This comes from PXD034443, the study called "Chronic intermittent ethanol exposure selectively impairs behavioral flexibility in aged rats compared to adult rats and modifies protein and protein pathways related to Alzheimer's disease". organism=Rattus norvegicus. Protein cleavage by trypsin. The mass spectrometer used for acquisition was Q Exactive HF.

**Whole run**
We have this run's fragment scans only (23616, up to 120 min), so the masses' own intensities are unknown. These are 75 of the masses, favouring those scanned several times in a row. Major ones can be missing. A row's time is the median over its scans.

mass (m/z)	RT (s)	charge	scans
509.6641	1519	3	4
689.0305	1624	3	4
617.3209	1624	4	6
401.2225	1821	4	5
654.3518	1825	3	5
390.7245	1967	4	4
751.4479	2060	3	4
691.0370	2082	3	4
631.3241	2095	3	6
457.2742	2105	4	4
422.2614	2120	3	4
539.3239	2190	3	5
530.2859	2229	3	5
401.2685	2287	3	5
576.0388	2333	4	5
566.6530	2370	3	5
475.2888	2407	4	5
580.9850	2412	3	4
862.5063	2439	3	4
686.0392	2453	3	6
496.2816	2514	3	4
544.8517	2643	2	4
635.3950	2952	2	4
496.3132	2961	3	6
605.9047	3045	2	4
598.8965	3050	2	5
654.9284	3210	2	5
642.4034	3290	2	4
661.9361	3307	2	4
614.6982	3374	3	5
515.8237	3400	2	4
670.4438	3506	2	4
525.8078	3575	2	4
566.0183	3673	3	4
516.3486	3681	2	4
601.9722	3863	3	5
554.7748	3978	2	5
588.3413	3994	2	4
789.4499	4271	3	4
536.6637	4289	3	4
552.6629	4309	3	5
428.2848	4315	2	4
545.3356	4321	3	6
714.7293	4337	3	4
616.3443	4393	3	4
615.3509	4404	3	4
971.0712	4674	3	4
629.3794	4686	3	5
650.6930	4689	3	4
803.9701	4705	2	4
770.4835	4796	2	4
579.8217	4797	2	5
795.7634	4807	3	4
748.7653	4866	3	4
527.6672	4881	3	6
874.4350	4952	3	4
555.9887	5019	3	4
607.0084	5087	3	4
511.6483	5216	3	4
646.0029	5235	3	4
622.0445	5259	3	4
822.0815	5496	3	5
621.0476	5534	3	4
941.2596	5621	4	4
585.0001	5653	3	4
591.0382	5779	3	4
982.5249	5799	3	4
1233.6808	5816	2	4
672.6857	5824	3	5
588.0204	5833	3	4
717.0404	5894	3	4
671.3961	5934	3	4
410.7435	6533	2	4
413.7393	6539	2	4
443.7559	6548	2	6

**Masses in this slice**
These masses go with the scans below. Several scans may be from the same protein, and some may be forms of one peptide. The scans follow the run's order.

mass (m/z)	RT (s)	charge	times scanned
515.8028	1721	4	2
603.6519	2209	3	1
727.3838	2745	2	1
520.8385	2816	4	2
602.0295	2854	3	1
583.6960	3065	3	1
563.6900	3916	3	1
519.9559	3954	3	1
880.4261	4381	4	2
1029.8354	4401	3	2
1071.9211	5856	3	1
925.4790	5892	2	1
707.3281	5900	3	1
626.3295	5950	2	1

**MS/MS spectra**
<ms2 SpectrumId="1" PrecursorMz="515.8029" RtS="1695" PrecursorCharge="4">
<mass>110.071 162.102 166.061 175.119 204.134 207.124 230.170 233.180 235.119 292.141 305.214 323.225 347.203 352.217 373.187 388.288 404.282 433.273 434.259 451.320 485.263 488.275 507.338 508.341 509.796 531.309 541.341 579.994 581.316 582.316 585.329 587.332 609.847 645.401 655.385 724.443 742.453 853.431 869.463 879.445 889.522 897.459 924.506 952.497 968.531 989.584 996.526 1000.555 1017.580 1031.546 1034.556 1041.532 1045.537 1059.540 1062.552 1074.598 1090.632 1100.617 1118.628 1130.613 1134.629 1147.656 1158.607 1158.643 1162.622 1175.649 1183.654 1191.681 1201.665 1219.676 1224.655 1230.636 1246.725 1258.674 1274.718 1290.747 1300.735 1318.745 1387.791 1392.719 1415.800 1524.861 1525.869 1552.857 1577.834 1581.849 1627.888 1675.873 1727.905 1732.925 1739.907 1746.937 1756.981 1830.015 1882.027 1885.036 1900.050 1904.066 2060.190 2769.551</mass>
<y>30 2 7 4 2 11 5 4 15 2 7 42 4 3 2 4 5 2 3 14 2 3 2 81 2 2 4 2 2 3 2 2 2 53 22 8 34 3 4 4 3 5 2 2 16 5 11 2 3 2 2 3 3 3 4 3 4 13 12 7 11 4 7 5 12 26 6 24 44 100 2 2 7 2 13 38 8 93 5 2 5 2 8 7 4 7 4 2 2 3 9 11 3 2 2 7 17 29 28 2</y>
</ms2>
Best hit: (tmtpro)-PSRPFQTTVPHGK(tmtpro)
Confidence in the match: 99%
Next best: none close
Source protein: Syntaxin binding protein 5L (Stxbp5l, D3ZU84)
Identified fragments: imm H at 110.071; int PH-CO at 207.124; int PH at 235.119; int PHG at 292.141; tag ion at 305.214; int PFQ at 373.187; y1 at 451.320; y2 at 508.341; b3 at 645.401; b4-H2O at 724.443; b4 at 742.453; b5 at 889.522; a6 at 989.584; b6-NH3 at 1000.555; b6 at 1017.580; a7 at 1090.632; b7-H2O at 1100.617; b7 at 1118.628; a8 at 1191.681; b8-H2O at 1201.665; b8 at 1219.676; a9 at 1290.747; b9-H2O at 1300.735; b9 at 1318.745; b10 at 1415.800; a11 at 1524.861; b11 at 1552.857; precursor at 2060.190

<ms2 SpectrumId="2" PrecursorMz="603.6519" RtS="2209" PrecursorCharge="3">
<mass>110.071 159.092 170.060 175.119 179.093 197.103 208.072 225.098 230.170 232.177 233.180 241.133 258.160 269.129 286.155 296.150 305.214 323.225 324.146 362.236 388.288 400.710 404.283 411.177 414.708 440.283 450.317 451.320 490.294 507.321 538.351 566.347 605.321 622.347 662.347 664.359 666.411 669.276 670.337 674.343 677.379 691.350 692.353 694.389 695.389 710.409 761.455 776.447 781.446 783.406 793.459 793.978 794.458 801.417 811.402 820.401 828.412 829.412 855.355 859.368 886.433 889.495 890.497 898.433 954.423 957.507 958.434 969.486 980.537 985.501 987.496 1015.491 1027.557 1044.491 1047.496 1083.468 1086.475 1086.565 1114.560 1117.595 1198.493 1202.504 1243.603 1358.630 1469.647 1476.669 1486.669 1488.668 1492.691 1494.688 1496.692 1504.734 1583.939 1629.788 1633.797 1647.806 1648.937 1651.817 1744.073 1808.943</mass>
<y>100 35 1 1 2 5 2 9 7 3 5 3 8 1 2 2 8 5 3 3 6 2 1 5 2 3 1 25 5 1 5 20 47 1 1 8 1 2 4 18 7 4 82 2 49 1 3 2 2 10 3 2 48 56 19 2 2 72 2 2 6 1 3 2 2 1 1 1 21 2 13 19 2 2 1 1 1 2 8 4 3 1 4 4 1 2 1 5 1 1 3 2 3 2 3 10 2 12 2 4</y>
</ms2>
Best hit: (tmtpro)-GQDSHWVEDK(tmtpro)
Confidence in the match: 99%
Next best: none close
Source protein: Janus kinase and microtubule interacting protein 2 (Jakmip2, A0A0G2JT21)
Identified fragments: imm H at 110.071; imm W at 159.092; int SH-CO at 197.103; int SH at 225.098; int WV-CO at 258.160; int WV at 286.155; int HW-CO at 296.150; tag ion at 305.214; int HW at 324.146; b1 at 362.236; int SHW at 411.177; y1 at 451.320; b2 at 490.294; y2 at 566.347; b3 at 605.321; a4 at 664.359; b4-H2O at 674.343; y3-H2O at 677.379; b4 at 692.353; y3 at 695.389; y4-H2O at 776.447; y4 at 794.458; a5 at 801.417; b5-H2O at 811.402; b5 at 829.412; y5 at 980.537; a6 at 987.496; b6 at 1015.491; a7 at 1086.565; b7 at 1114.560; y6 at 1117.595; b8 at 1243.603; b9 at 1358.630; precursor at 1808.943

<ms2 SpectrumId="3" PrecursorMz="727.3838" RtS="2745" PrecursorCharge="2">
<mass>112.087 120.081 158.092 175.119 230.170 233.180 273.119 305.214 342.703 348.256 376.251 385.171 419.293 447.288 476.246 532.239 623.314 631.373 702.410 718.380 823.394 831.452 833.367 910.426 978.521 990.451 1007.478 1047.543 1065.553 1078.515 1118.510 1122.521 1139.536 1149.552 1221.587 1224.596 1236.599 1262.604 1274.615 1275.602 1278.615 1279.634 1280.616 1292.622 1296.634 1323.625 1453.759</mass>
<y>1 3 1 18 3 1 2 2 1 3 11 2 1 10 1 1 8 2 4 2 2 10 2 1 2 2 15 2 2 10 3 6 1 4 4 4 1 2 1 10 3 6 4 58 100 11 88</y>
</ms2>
Best hit: (tmtpro)-AAPSAEFSVDR
Confidence in the match: 99%
Next best: none close
Source protein: Spondin-1 (rCG_39552, A6I893)
Identified fragments: imm R-NH3 at 112.087; imm F at 120.081; y1-NH3 at 158.092; y1 at 175.119; y2-NH3 at 273.119; tag ion at 305.214; a1 at 348.256; b1 at 376.251; int PSAE at 385.171; a2 at 419.293; b2 at 447.288; y4 at 476.246; int PSAEF at 532.239; y5 at 623.314; b4 at 631.373; b5 at 702.410; precursor-H2O 2+ at 718.380; y7 at 823.394; b6 at 831.452; y8 at 910.426; b7 at 978.521; y9-NH3 at 990.451; y9 at 1007.478; b8-H2O at 1047.543; b8 at 1065.553; y10 at 1078.515; precursor at 1453.759

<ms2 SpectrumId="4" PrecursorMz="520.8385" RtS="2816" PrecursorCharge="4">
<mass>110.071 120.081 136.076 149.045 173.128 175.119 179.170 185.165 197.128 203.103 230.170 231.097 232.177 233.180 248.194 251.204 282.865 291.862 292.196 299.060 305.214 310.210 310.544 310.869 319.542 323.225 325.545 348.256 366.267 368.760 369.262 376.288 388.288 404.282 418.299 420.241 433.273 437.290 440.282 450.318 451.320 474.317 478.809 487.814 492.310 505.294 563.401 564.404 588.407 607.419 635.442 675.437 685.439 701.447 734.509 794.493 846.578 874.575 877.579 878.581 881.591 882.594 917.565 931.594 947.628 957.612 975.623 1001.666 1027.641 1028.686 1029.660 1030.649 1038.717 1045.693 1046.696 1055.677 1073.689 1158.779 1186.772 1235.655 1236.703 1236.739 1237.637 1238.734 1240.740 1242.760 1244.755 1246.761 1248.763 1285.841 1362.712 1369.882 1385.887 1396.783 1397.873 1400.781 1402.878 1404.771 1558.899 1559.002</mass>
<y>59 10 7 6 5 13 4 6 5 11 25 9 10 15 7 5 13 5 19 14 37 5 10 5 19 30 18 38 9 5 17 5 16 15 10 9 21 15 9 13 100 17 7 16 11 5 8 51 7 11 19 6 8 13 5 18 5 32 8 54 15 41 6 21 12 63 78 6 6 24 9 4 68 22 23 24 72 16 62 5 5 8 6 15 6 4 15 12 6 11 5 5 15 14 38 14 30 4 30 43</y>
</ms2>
Best hit: (tmtpro)-K(tmtpro)HTVLVTELK(tmtpro)
Confidence in the match: 98%
Next best: none close
Source protein: Janus kinase and microtubule interacting protein 2 (Jakmip2, A0A0G2JT21)
Identified fragments: imm H at 110.071; b2 3+ at 292.196; tag ion at 305.214; b1 2+ at 369.262; y1 at 451.320; y2 at 564.404; y3-H2O at 675.437; b7-H2O 2+ at 685.439; y4 at 794.493; a2 at 846.578; b2 at 874.575; a3 at 947.628; b3-H2O at 957.612; b3 at 975.623; b7-H2O at 1369.882

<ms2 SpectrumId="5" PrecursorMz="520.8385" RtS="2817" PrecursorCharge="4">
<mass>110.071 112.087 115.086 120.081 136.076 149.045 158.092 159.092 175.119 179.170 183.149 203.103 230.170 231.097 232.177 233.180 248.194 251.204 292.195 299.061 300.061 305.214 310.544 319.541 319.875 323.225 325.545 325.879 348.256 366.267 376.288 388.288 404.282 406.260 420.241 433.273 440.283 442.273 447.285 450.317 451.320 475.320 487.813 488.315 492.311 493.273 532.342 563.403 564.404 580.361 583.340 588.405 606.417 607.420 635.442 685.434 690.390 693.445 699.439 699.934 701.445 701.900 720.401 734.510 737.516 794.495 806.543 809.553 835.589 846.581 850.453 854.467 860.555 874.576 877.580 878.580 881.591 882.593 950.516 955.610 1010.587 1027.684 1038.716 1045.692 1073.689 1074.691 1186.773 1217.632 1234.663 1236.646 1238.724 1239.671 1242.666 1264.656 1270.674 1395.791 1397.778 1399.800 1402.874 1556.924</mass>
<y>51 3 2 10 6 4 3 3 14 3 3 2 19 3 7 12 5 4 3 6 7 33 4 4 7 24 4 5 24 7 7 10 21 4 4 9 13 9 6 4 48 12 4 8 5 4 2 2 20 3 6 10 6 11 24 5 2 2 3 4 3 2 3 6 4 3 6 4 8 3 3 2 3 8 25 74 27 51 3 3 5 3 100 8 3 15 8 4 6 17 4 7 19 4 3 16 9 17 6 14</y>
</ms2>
Same precursor as scan 4 and at about the same time. Shared peaks include scan 4's b2, b2 3+, y1, y2 and y4.
Best hit: (tmtpro)-K(tmtpro)HTVLVTELK(tmtpro)
Confidence in the match: 99%
Next best: none close
Source protein: Janus kinase and microtubule interacting protein 2 (Jakmip2, A0A0G2JT21)
Identified fragments: imm H at 110.071; b2 3+ at 292.195; tag ion at 305.214; b3 3+ at 325.879; y5 2+ at 447.285; y1 at 451.320; b3 2+ at 488.315; y2 at 564.404; y3 at 693.445; b1 at 737.516; y4 at 794.495; a2 at 846.581; b2 at 874.576; b4 at 1074.691

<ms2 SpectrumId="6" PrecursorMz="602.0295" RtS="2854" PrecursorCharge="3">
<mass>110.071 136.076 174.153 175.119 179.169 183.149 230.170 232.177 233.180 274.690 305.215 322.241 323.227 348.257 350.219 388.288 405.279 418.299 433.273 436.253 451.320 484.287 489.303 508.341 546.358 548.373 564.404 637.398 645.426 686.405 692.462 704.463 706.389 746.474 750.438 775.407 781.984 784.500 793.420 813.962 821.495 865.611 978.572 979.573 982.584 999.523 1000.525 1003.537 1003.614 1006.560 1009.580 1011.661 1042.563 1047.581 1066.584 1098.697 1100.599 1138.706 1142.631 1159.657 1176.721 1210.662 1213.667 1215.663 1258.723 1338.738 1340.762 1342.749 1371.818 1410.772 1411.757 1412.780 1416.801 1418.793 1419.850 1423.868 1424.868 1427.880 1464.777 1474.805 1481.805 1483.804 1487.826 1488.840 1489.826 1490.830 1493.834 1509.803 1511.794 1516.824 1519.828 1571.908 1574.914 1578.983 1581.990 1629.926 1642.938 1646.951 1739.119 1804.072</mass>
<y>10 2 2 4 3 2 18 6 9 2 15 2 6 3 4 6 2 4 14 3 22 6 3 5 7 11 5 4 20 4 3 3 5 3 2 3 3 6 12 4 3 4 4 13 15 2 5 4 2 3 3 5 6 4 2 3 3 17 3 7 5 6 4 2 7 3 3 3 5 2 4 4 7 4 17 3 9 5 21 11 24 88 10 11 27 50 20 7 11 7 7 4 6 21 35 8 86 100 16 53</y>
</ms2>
Best hit: (tmtpro)-QLC(cam)SPIRPPK(tmtpro)
Confidence in the match: 90%
Next best: none close
Source protein: Prolyl endopeptidase-like (Prepl, Q5HZA6)
Identified fragments: y2 2+ at 274.690; tag ion at 305.215; a1 at 405.279; b1 at 433.273; y1 at 451.320; b2 at 546.358; y2 at 548.373; y3 at 645.426; y9 2+ at 686.405; b3 at 706.389; b4-H2O at 775.407; y4-NH3 at 784.500; b4 at 793.420; y6 at 1011.661; y7 at 1098.697; b7-NH3 at 1142.631; b7 at 1159.657; y8 at 1258.723; y9 at 1371.818; precursor at 1804.072

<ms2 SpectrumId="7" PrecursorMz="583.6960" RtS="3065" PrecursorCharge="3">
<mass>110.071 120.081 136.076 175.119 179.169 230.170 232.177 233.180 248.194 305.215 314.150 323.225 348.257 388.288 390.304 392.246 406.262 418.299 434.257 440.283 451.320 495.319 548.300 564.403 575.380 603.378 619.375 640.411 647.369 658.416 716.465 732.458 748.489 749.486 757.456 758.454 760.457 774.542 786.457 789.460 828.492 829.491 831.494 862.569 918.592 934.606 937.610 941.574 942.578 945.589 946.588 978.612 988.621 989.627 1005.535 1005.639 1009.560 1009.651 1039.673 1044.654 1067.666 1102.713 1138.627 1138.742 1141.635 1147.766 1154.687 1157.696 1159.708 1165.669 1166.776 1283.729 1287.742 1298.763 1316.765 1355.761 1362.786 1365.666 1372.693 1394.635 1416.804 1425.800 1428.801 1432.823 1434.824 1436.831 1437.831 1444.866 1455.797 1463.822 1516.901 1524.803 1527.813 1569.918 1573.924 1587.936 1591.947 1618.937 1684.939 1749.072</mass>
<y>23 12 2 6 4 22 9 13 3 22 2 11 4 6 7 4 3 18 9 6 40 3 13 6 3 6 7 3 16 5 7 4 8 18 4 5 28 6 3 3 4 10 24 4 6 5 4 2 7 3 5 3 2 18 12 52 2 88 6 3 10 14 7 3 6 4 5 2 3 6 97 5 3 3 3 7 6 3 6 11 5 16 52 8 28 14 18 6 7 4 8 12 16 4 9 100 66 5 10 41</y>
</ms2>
Best hit: no confident match

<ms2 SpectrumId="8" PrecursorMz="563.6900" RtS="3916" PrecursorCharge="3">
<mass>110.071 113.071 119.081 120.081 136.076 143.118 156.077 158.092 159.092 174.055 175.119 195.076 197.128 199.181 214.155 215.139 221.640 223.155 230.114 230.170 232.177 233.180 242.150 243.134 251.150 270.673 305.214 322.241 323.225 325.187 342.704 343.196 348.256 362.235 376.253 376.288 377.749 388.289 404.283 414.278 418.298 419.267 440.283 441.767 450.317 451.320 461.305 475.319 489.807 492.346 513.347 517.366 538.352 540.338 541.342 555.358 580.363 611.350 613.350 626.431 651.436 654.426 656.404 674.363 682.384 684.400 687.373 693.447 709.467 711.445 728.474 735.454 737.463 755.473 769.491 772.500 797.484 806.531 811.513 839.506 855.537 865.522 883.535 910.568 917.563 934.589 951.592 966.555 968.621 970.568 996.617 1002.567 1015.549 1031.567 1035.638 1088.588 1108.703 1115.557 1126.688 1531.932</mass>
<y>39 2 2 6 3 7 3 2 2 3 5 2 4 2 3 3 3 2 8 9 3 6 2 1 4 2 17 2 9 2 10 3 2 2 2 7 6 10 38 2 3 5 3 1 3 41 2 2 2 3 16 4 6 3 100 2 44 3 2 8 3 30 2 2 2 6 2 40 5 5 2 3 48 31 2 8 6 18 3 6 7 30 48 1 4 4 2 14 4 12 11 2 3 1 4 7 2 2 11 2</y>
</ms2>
Best hit: (tmtpro)-VHLTQLLEK(tmtpro)
Confidence in the match: 99%
Next best: none close
Source protein: Phytanoyl-CoA hydroxylase-interacting protein-like (Phyhipl, Q6AYN4)
Identified fragments: imm H at 110.071; int LT-H2O at 197.128; int QL-CO at 214.155; int LT at 215.139; int HL-CO at 223.155; int TQ at 230.114; int QL at 242.150; int LE at 243.134; int HL at 251.150; tag ion at 305.214; int LTQ-H2O at 325.187; int LTQ at 343.196; a1 at 376.288; b1 at 404.283; y1 at 451.320; b6-H2O 2+ at 489.807; a2 at 513.347; b2 at 541.342; b7 2+ at 555.358; y2 at 580.363; a3 at 626.431; b3 at 654.426; y3 at 693.447; b4-H2O at 737.463; b4 at 755.473; y4 at 806.531; a5 at 855.537; b5-H2O at 865.522; b5 at 883.535; y5-NH3 at 917.563; y5 at 934.589; a6 at 968.621; b6 at 996.617; y6 at 1035.638

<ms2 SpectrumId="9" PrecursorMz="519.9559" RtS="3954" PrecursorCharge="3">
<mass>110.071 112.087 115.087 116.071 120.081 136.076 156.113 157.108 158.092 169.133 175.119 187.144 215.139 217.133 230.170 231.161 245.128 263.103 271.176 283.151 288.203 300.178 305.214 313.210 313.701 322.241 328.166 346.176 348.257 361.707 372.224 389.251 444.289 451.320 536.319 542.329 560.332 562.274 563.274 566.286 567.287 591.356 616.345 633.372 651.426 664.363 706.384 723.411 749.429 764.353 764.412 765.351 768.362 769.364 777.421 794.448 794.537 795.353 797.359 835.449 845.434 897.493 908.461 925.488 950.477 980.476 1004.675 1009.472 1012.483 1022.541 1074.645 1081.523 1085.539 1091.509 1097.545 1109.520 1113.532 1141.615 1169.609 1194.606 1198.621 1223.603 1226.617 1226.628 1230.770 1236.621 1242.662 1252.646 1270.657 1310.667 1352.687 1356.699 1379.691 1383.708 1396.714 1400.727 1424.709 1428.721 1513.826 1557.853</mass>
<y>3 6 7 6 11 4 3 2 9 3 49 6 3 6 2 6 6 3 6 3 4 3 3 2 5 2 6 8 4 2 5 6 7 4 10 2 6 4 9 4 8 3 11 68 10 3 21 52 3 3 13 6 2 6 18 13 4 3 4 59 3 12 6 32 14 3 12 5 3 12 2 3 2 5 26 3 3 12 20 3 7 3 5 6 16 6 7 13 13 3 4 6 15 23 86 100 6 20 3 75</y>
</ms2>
Best hit: (tmtpro)-RFDAMPFTLR
Confidence in the match: 99%
Next best: none close
Source protein: Proliferation-associated protein 2G4 (Pa2g4, Q6AYD3)
Identified fragments: imm R-NH3 at 112.087; imm F at 120.081; y1-H2O at 157.108; y1-NH3 at 158.092; y1 at 175.119; int TL-CO at 187.144; int TL at 215.139; int PF-CO at 217.133; b1 2+ at 231.161; int PF at 245.128; int FD at 263.103; y2-NH3 at 271.176; y2 at 288.203; tag ion at 305.214; int PFT-H2O at 328.166; int PFT at 346.176; y3-NH3 at 372.224; y3 at 389.251; y4 at 536.319; b2-NH3 at 591.356; y5-NH3 at 616.345; y5 at 633.372; b3-NH3 at 706.384; b3 at 723.411; y6 at 764.412; b4-NH3 at 777.421; b4 at 794.448; y7 at 835.449; a5 at 897.493; b5-NH3 at 908.461; b5 at 925.488; y8 at 950.477; b6 at 1022.541; y9 at 1097.545; a7 at 1141.615; b7 at 1169.609; a8 at 1242.662; b8-H2O at 1252.646; b8 at 1270.657; precursor at 1557.853

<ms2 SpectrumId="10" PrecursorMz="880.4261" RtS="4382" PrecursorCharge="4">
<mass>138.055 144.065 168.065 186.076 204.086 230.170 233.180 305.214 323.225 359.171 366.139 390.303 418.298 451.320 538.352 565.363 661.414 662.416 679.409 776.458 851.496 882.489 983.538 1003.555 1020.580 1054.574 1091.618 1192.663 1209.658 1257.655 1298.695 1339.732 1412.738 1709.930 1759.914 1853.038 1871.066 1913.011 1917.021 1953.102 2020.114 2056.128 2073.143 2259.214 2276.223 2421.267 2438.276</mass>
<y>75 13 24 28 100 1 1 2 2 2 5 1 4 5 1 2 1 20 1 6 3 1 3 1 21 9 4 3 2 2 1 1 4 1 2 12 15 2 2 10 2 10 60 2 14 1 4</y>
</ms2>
Best hit: none found

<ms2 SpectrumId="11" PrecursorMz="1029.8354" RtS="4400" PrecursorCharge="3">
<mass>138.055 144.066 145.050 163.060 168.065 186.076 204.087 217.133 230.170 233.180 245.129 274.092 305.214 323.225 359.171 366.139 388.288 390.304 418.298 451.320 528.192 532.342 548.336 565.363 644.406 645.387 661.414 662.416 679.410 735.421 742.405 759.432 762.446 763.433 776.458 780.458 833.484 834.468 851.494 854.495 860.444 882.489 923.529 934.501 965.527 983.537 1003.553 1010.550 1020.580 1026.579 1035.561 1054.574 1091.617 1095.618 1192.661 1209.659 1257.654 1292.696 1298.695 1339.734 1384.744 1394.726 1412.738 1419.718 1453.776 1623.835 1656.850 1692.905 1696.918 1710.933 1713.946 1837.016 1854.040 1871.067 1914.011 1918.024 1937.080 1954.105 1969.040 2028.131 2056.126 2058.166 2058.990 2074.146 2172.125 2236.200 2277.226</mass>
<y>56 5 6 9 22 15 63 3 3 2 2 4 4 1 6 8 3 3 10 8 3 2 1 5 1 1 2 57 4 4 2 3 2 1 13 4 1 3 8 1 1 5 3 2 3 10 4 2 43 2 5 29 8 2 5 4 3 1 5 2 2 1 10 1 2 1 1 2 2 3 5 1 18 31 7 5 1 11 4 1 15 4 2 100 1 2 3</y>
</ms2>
Best hit: (tmtpro)-IN(HexNAc2Hex5)FTAPFNPNK(tmtpro)
Confidence in the match: 90%
Next best: none close
Source protein: Metabotropic glutamate receptor 3 (Grm3, P31422)
Identified fragments: ox HexNAc fragment at 138.055; ox HexNAc fragment at 144.066; ox HexNAc-2H2O at 168.065; ox HexNAc-H2O at 186.076; ox HexNAc at 204.087; int PF-CO at 217.133; int PF at 245.129; tag ion at 305.214; int PFN at 359.171; ox HexHexNAc at 366.139; a1 at 390.304; b1 at 418.298; y1 at 451.320; ox Hex2HexNAc at 528.192; b2 at 532.342; y2-NH3 at 548.336; y2 at 565.363; y3-H2O at 644.406; y3-NH3 at 645.387; y3 at 662.416; b3 at 679.410; y4-NH3 at 759.432; b4-H2O at 762.446; b4-NH3 at 763.433; y4 at 776.458; b4 at 780.458; b5-H2O at 833.484; b5-NH3 at 834.468; b5 at 851.494; y5 at 923.529; y6-NH3 at 1003.553; y6 at 1020.580; y7 at 1091.617; b7 at 1095.618; y8 at 1192.661; b8 at 1209.659; y9 at 1339.734; y10 at 1453.776; Y0 at 1871.067; Y1 at 2074.146; Y2 at 2277.226

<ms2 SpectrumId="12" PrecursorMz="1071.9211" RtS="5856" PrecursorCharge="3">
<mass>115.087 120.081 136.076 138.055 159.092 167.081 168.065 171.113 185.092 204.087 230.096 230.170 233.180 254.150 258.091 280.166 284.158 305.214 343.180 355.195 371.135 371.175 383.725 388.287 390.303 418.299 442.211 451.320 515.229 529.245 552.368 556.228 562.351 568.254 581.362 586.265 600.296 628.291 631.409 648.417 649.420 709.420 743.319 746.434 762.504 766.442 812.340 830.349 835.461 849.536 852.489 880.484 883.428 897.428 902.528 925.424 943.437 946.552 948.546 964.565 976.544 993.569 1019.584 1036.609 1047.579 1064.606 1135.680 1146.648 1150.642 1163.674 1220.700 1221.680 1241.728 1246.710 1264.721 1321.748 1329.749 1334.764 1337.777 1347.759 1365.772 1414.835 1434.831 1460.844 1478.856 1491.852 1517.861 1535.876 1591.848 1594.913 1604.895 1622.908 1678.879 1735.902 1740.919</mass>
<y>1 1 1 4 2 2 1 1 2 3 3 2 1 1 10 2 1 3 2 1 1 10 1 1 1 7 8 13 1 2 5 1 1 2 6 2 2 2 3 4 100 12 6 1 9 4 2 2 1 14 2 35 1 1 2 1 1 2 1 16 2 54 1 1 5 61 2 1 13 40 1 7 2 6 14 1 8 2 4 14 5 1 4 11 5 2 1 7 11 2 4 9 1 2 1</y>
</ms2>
Best hit: (tmtpro)-LYQGNLAVTTLGSPC(cam)LAWDSLPTK(tmtpro)
Confidence in the match: 99%
Next best: none close
Source protein: Prothrombin (F2, P18292)
Identified fragments: imm Y at 136.076; imm W at 159.092; int SP-H2O at 167.081; int AV at 171.113; int SP at 185.092; int PC(cam)-CO at 230.096; int PC(cam) at 258.091; tag ion at 305.214; int LGSP at 355.195; int PC(cam)L at 371.175; a1 at 390.303; b1 at 418.299; int PC(cam)LA at 442.211; y1 at 451.320; y2 at 552.368; b2 at 581.362; int PC(cam)LAW at 628.291; y3-H2O at 631.409; y3 at 649.420; b3 at 709.420; int PC(cam)LAWD at 743.319; y4 at 762.504; b4 at 766.442; y5 at 849.536; a5 at 852.489; b5 at 880.484; y6-H2O at 946.552; y6 at 964.565; b6-NH3 at 976.544; b6 at 993.569; a7 at 1036.609; b7-NH3 at 1047.579; b7 at 1064.606; a8 at 1135.680; b8-NH3 at 1146.648; y7 at 1150.642; b8 at 1163.674; y8 at 1221.680; b9-H2O at 1246.710; b9 at 1264.721; y9 at 1334.764; a10 at 1337.777; b10-H2O at 1347.759; b10 at 1365.772; b11-H2O at 1460.844; b11 at 1478.856; b12-H2O at 1517.861; b12 at 1535.876; y11 at 1591.848; a13 at 1594.913; b13-H2O at 1604.895; b13 at 1622.908; y12 at 1678.879; y13 at 1735.902

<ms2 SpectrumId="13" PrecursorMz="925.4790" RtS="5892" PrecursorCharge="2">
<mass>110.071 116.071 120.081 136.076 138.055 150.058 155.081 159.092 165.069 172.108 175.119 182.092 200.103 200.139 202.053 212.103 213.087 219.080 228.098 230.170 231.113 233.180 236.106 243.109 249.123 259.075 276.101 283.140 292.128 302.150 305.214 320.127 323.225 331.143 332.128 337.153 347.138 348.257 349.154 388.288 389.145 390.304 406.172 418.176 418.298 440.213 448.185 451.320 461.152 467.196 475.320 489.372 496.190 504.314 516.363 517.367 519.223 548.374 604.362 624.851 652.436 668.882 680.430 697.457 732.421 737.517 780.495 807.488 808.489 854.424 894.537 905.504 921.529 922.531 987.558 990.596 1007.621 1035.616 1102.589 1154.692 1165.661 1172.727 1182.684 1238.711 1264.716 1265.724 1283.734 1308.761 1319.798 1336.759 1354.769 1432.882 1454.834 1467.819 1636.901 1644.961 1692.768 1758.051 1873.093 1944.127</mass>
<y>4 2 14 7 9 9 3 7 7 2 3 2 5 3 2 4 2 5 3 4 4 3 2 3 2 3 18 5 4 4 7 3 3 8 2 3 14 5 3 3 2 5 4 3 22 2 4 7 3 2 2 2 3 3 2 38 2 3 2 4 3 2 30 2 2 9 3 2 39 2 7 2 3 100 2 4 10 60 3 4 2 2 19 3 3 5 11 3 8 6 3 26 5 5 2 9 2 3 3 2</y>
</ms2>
Best hit: (tmtpro)-LVYQNIFTAM(ox)QAM
Confidence in the match: 99%
Next best: none close
Source protein: Guanine nucleotide-binding protein G(q) subunit alpha (Gnaq, P82471)
Identified fragments: imm F at 120.081; imm Y at 136.076; y1 at 150.058; int QA-CO at 172.108; int QA at 200.103; int AM(ox) at 219.080; int FT-H2O at 231.113; int QN at 243.109; int FT at 249.123; int M(ox)Q at 276.101; int YQ at 292.128; tag ion at 305.214; int TAM(ox) at 320.127; y3-H2O at 331.143; y3-NH3 at 332.128; int AM(ox)Q at 347.138; y3 at 349.154; a1 at 390.304; int YQN at 406.172; int AM(ox)QA at 418.176; b1 at 418.298; int TAM(ox)Q at 448.185; int FTAM(ox) at 467.196; a2 at 489.372; y4 at 496.190; b2 at 517.367; a3 at 652.436; b3 at 680.430; a4 at 780.495; b4 at 808.489; a5 at 894.537; b5-NH3 at 905.504; b5 at 922.531; a6 at 1007.621; b6 at 1035.616; a7 at 1154.692; b7-NH3 at 1165.661; b7 at 1182.684; b8-H2O at 1265.724; b8 at 1283.734; b9-H2O at 1336.759; b9 at 1354.769; b12-CH4SO at 1636.901

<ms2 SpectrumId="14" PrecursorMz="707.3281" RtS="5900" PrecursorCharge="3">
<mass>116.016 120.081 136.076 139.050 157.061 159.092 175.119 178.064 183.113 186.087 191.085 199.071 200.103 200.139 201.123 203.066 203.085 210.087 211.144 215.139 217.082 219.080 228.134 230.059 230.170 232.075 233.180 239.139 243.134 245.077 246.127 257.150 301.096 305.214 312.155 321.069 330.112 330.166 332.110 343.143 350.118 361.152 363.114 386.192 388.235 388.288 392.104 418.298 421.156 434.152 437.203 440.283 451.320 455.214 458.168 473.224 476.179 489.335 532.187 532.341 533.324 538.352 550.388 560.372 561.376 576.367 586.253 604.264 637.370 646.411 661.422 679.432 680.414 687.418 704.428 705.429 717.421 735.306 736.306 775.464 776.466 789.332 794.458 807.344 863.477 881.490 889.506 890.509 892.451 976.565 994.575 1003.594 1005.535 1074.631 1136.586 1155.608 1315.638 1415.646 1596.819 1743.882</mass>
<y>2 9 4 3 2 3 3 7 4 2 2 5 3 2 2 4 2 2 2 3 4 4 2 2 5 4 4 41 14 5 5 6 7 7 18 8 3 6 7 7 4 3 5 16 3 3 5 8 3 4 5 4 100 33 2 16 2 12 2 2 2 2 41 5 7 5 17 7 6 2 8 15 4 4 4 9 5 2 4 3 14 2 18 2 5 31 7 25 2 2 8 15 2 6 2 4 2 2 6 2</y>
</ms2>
Best hit: (ac)-TLESMMAC(cam)C(cam)LSDEVK(tmtpro)
Confidence in the match: 99%
Next best: none close
Source protein: a variant or close relative of Guanine nucleotide-binding protein G(q) subunit alpha (Gnaq, P82471)
Identified fragments: int LS-H2O at 183.113; int SM-CO at 191.085; int ES-H2O at 199.071; int LS at 201.123; int SD at 203.066; int MA at 203.085; int LE-CO at 215.139; int ES at 217.082; int SM at 219.080; int AC(cam) at 232.075; b2-H2O at 239.139; int LE at 243.134; int DE at 245.077; b2 at 257.150; tag ion at 305.214; int LES-H2O at 312.155; int C(cam)C(cam) at 321.069; int LES at 330.166; int SDE at 332.110; int C(cam)LS-H2O at 343.143; int SMM at 350.118; int C(cam)LS at 361.152; int MAC(cam) at 363.114; b3 at 386.192; int AC(cam)C(cam) at 392.104; int SMMA at 421.156; int C(cam)C(cam)L at 434.152; y1 at 451.320; b4-H2O at 455.214; b4 at 473.224; int C(cam)LSD at 476.179; y2 at 550.388; b5-H2O at 586.253; b5 at 604.264; y3-H2O at 661.422; y3 at 679.432; b6 at 735.306; y4 at 794.458; y5-H2O at 863.477; y5 at 881.490; y6-H2O at 976.565; y6 at 994.575; y7-H2O at 1136.586

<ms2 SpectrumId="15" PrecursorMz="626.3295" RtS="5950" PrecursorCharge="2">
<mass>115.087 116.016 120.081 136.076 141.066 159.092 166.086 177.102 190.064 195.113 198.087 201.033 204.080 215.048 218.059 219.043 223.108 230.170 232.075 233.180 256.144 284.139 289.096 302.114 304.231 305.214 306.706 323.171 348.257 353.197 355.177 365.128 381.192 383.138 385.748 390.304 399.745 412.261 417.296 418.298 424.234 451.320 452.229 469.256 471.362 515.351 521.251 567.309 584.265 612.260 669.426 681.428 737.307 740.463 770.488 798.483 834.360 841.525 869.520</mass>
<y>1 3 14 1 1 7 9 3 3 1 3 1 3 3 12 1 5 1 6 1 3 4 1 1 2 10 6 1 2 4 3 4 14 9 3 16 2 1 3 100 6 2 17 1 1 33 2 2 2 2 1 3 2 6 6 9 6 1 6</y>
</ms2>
Best hit: (tmtpro)-LPPWAC(cam)GF
Confidence in the match: 99%
Next best: none close
Source protein: Prolyl endopeptidase-like (Prepl, Q5HZA6)
Identified fragments: imm F at 120.081; imm W at 159.092; y1 at 166.086; int C(cam)G-CO at 190.064; int PP at 195.113; int AC(cam)-CO at 204.080; int C(cam)G at 218.059; y2 at 223.108; int AC(cam) at 232.075; int PW-CO at 256.144; int PW at 284.139; int AC(cam)G at 289.096; tag ion at 305.214; int PWA at 355.177; y3-H2O at 365.128; int PPW at 381.192; y3 at 383.138; a1 at 390.304; b1 at 418.298; int PPWA at 452.229; b2 at 515.351; int PPWAC(cam) at 612.260; y6 at 737.307; a4 at 770.488; b4 at 798.483; y7 at 834.360; a5 at 841.525; b5 at 869.520

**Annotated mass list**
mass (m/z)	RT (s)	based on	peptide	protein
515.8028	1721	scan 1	(tmtpro)-PSRPFQTTVPHGK(tmtpro)	Stxbp5l
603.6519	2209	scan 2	(tmtpro)-GQDSHWVEDK(tmtpro)	Jakmip2
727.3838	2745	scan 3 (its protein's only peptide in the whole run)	(tmtpro)-AAPSAEFSVDR	Spondin-1 (A6I893) (rests on one peptide)
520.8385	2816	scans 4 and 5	(tmtpro)-K(tmtpro)HTVLVTELK(tmtpro)	Jakmip2
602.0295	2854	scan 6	(tmtpro)-QLC(cam)SPIRPPK(tmtpro)	Prepl
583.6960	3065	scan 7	unknown	-
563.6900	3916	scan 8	(tmtpro)-VHLTQLLEK(tmtpro)	Phyhipl
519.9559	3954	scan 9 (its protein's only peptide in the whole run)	(tmtpro)-RFDAMPFTLR	Pa2g4 (rests on one peptide)
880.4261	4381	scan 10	unknown	-
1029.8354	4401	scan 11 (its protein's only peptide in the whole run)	(tmtpro)-IN(HexNAc2Hex5)FTAPFNPNK(tmtpro)	Grm3 (rests on one peptide)
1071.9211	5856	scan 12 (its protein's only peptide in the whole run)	(tmtpro)-LYQGNLAVTTLGSPC(cam)LAWDSLPTK(tmtpro)	F2 (rests on one peptide)
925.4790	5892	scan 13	(tmtpro)-LVYQNIFTAM(ox)QAM	Gnaq
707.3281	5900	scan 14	(ac)-TLESMMAC(cam)C(cam)LSDEVK(tmtpro)	a variant or close relative of Gnaq
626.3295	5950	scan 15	(tmtpro)-LPPWAC(cam)GF	Prepl

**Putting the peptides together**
- Scans 2, 4 and 5: 2 peptides of Janus kinase and microtubule interacting protein 2 (Jakmip2, A0A0G2JT21). These scans cover residues 65-74 and 537-546 of its 857 residues.
- Scans 6 and 15: 2 peptides of Prolyl endopeptidase-like (Prepl, Q5HZA6). These scans cover residues 385-392 and 406-415 of its 726 residues.
- Scans 13 and 14: 2 peptides of Guanine nucleotide-binding protein G(q) subunit alpha (Gnaq, P82471) or of its close relatives.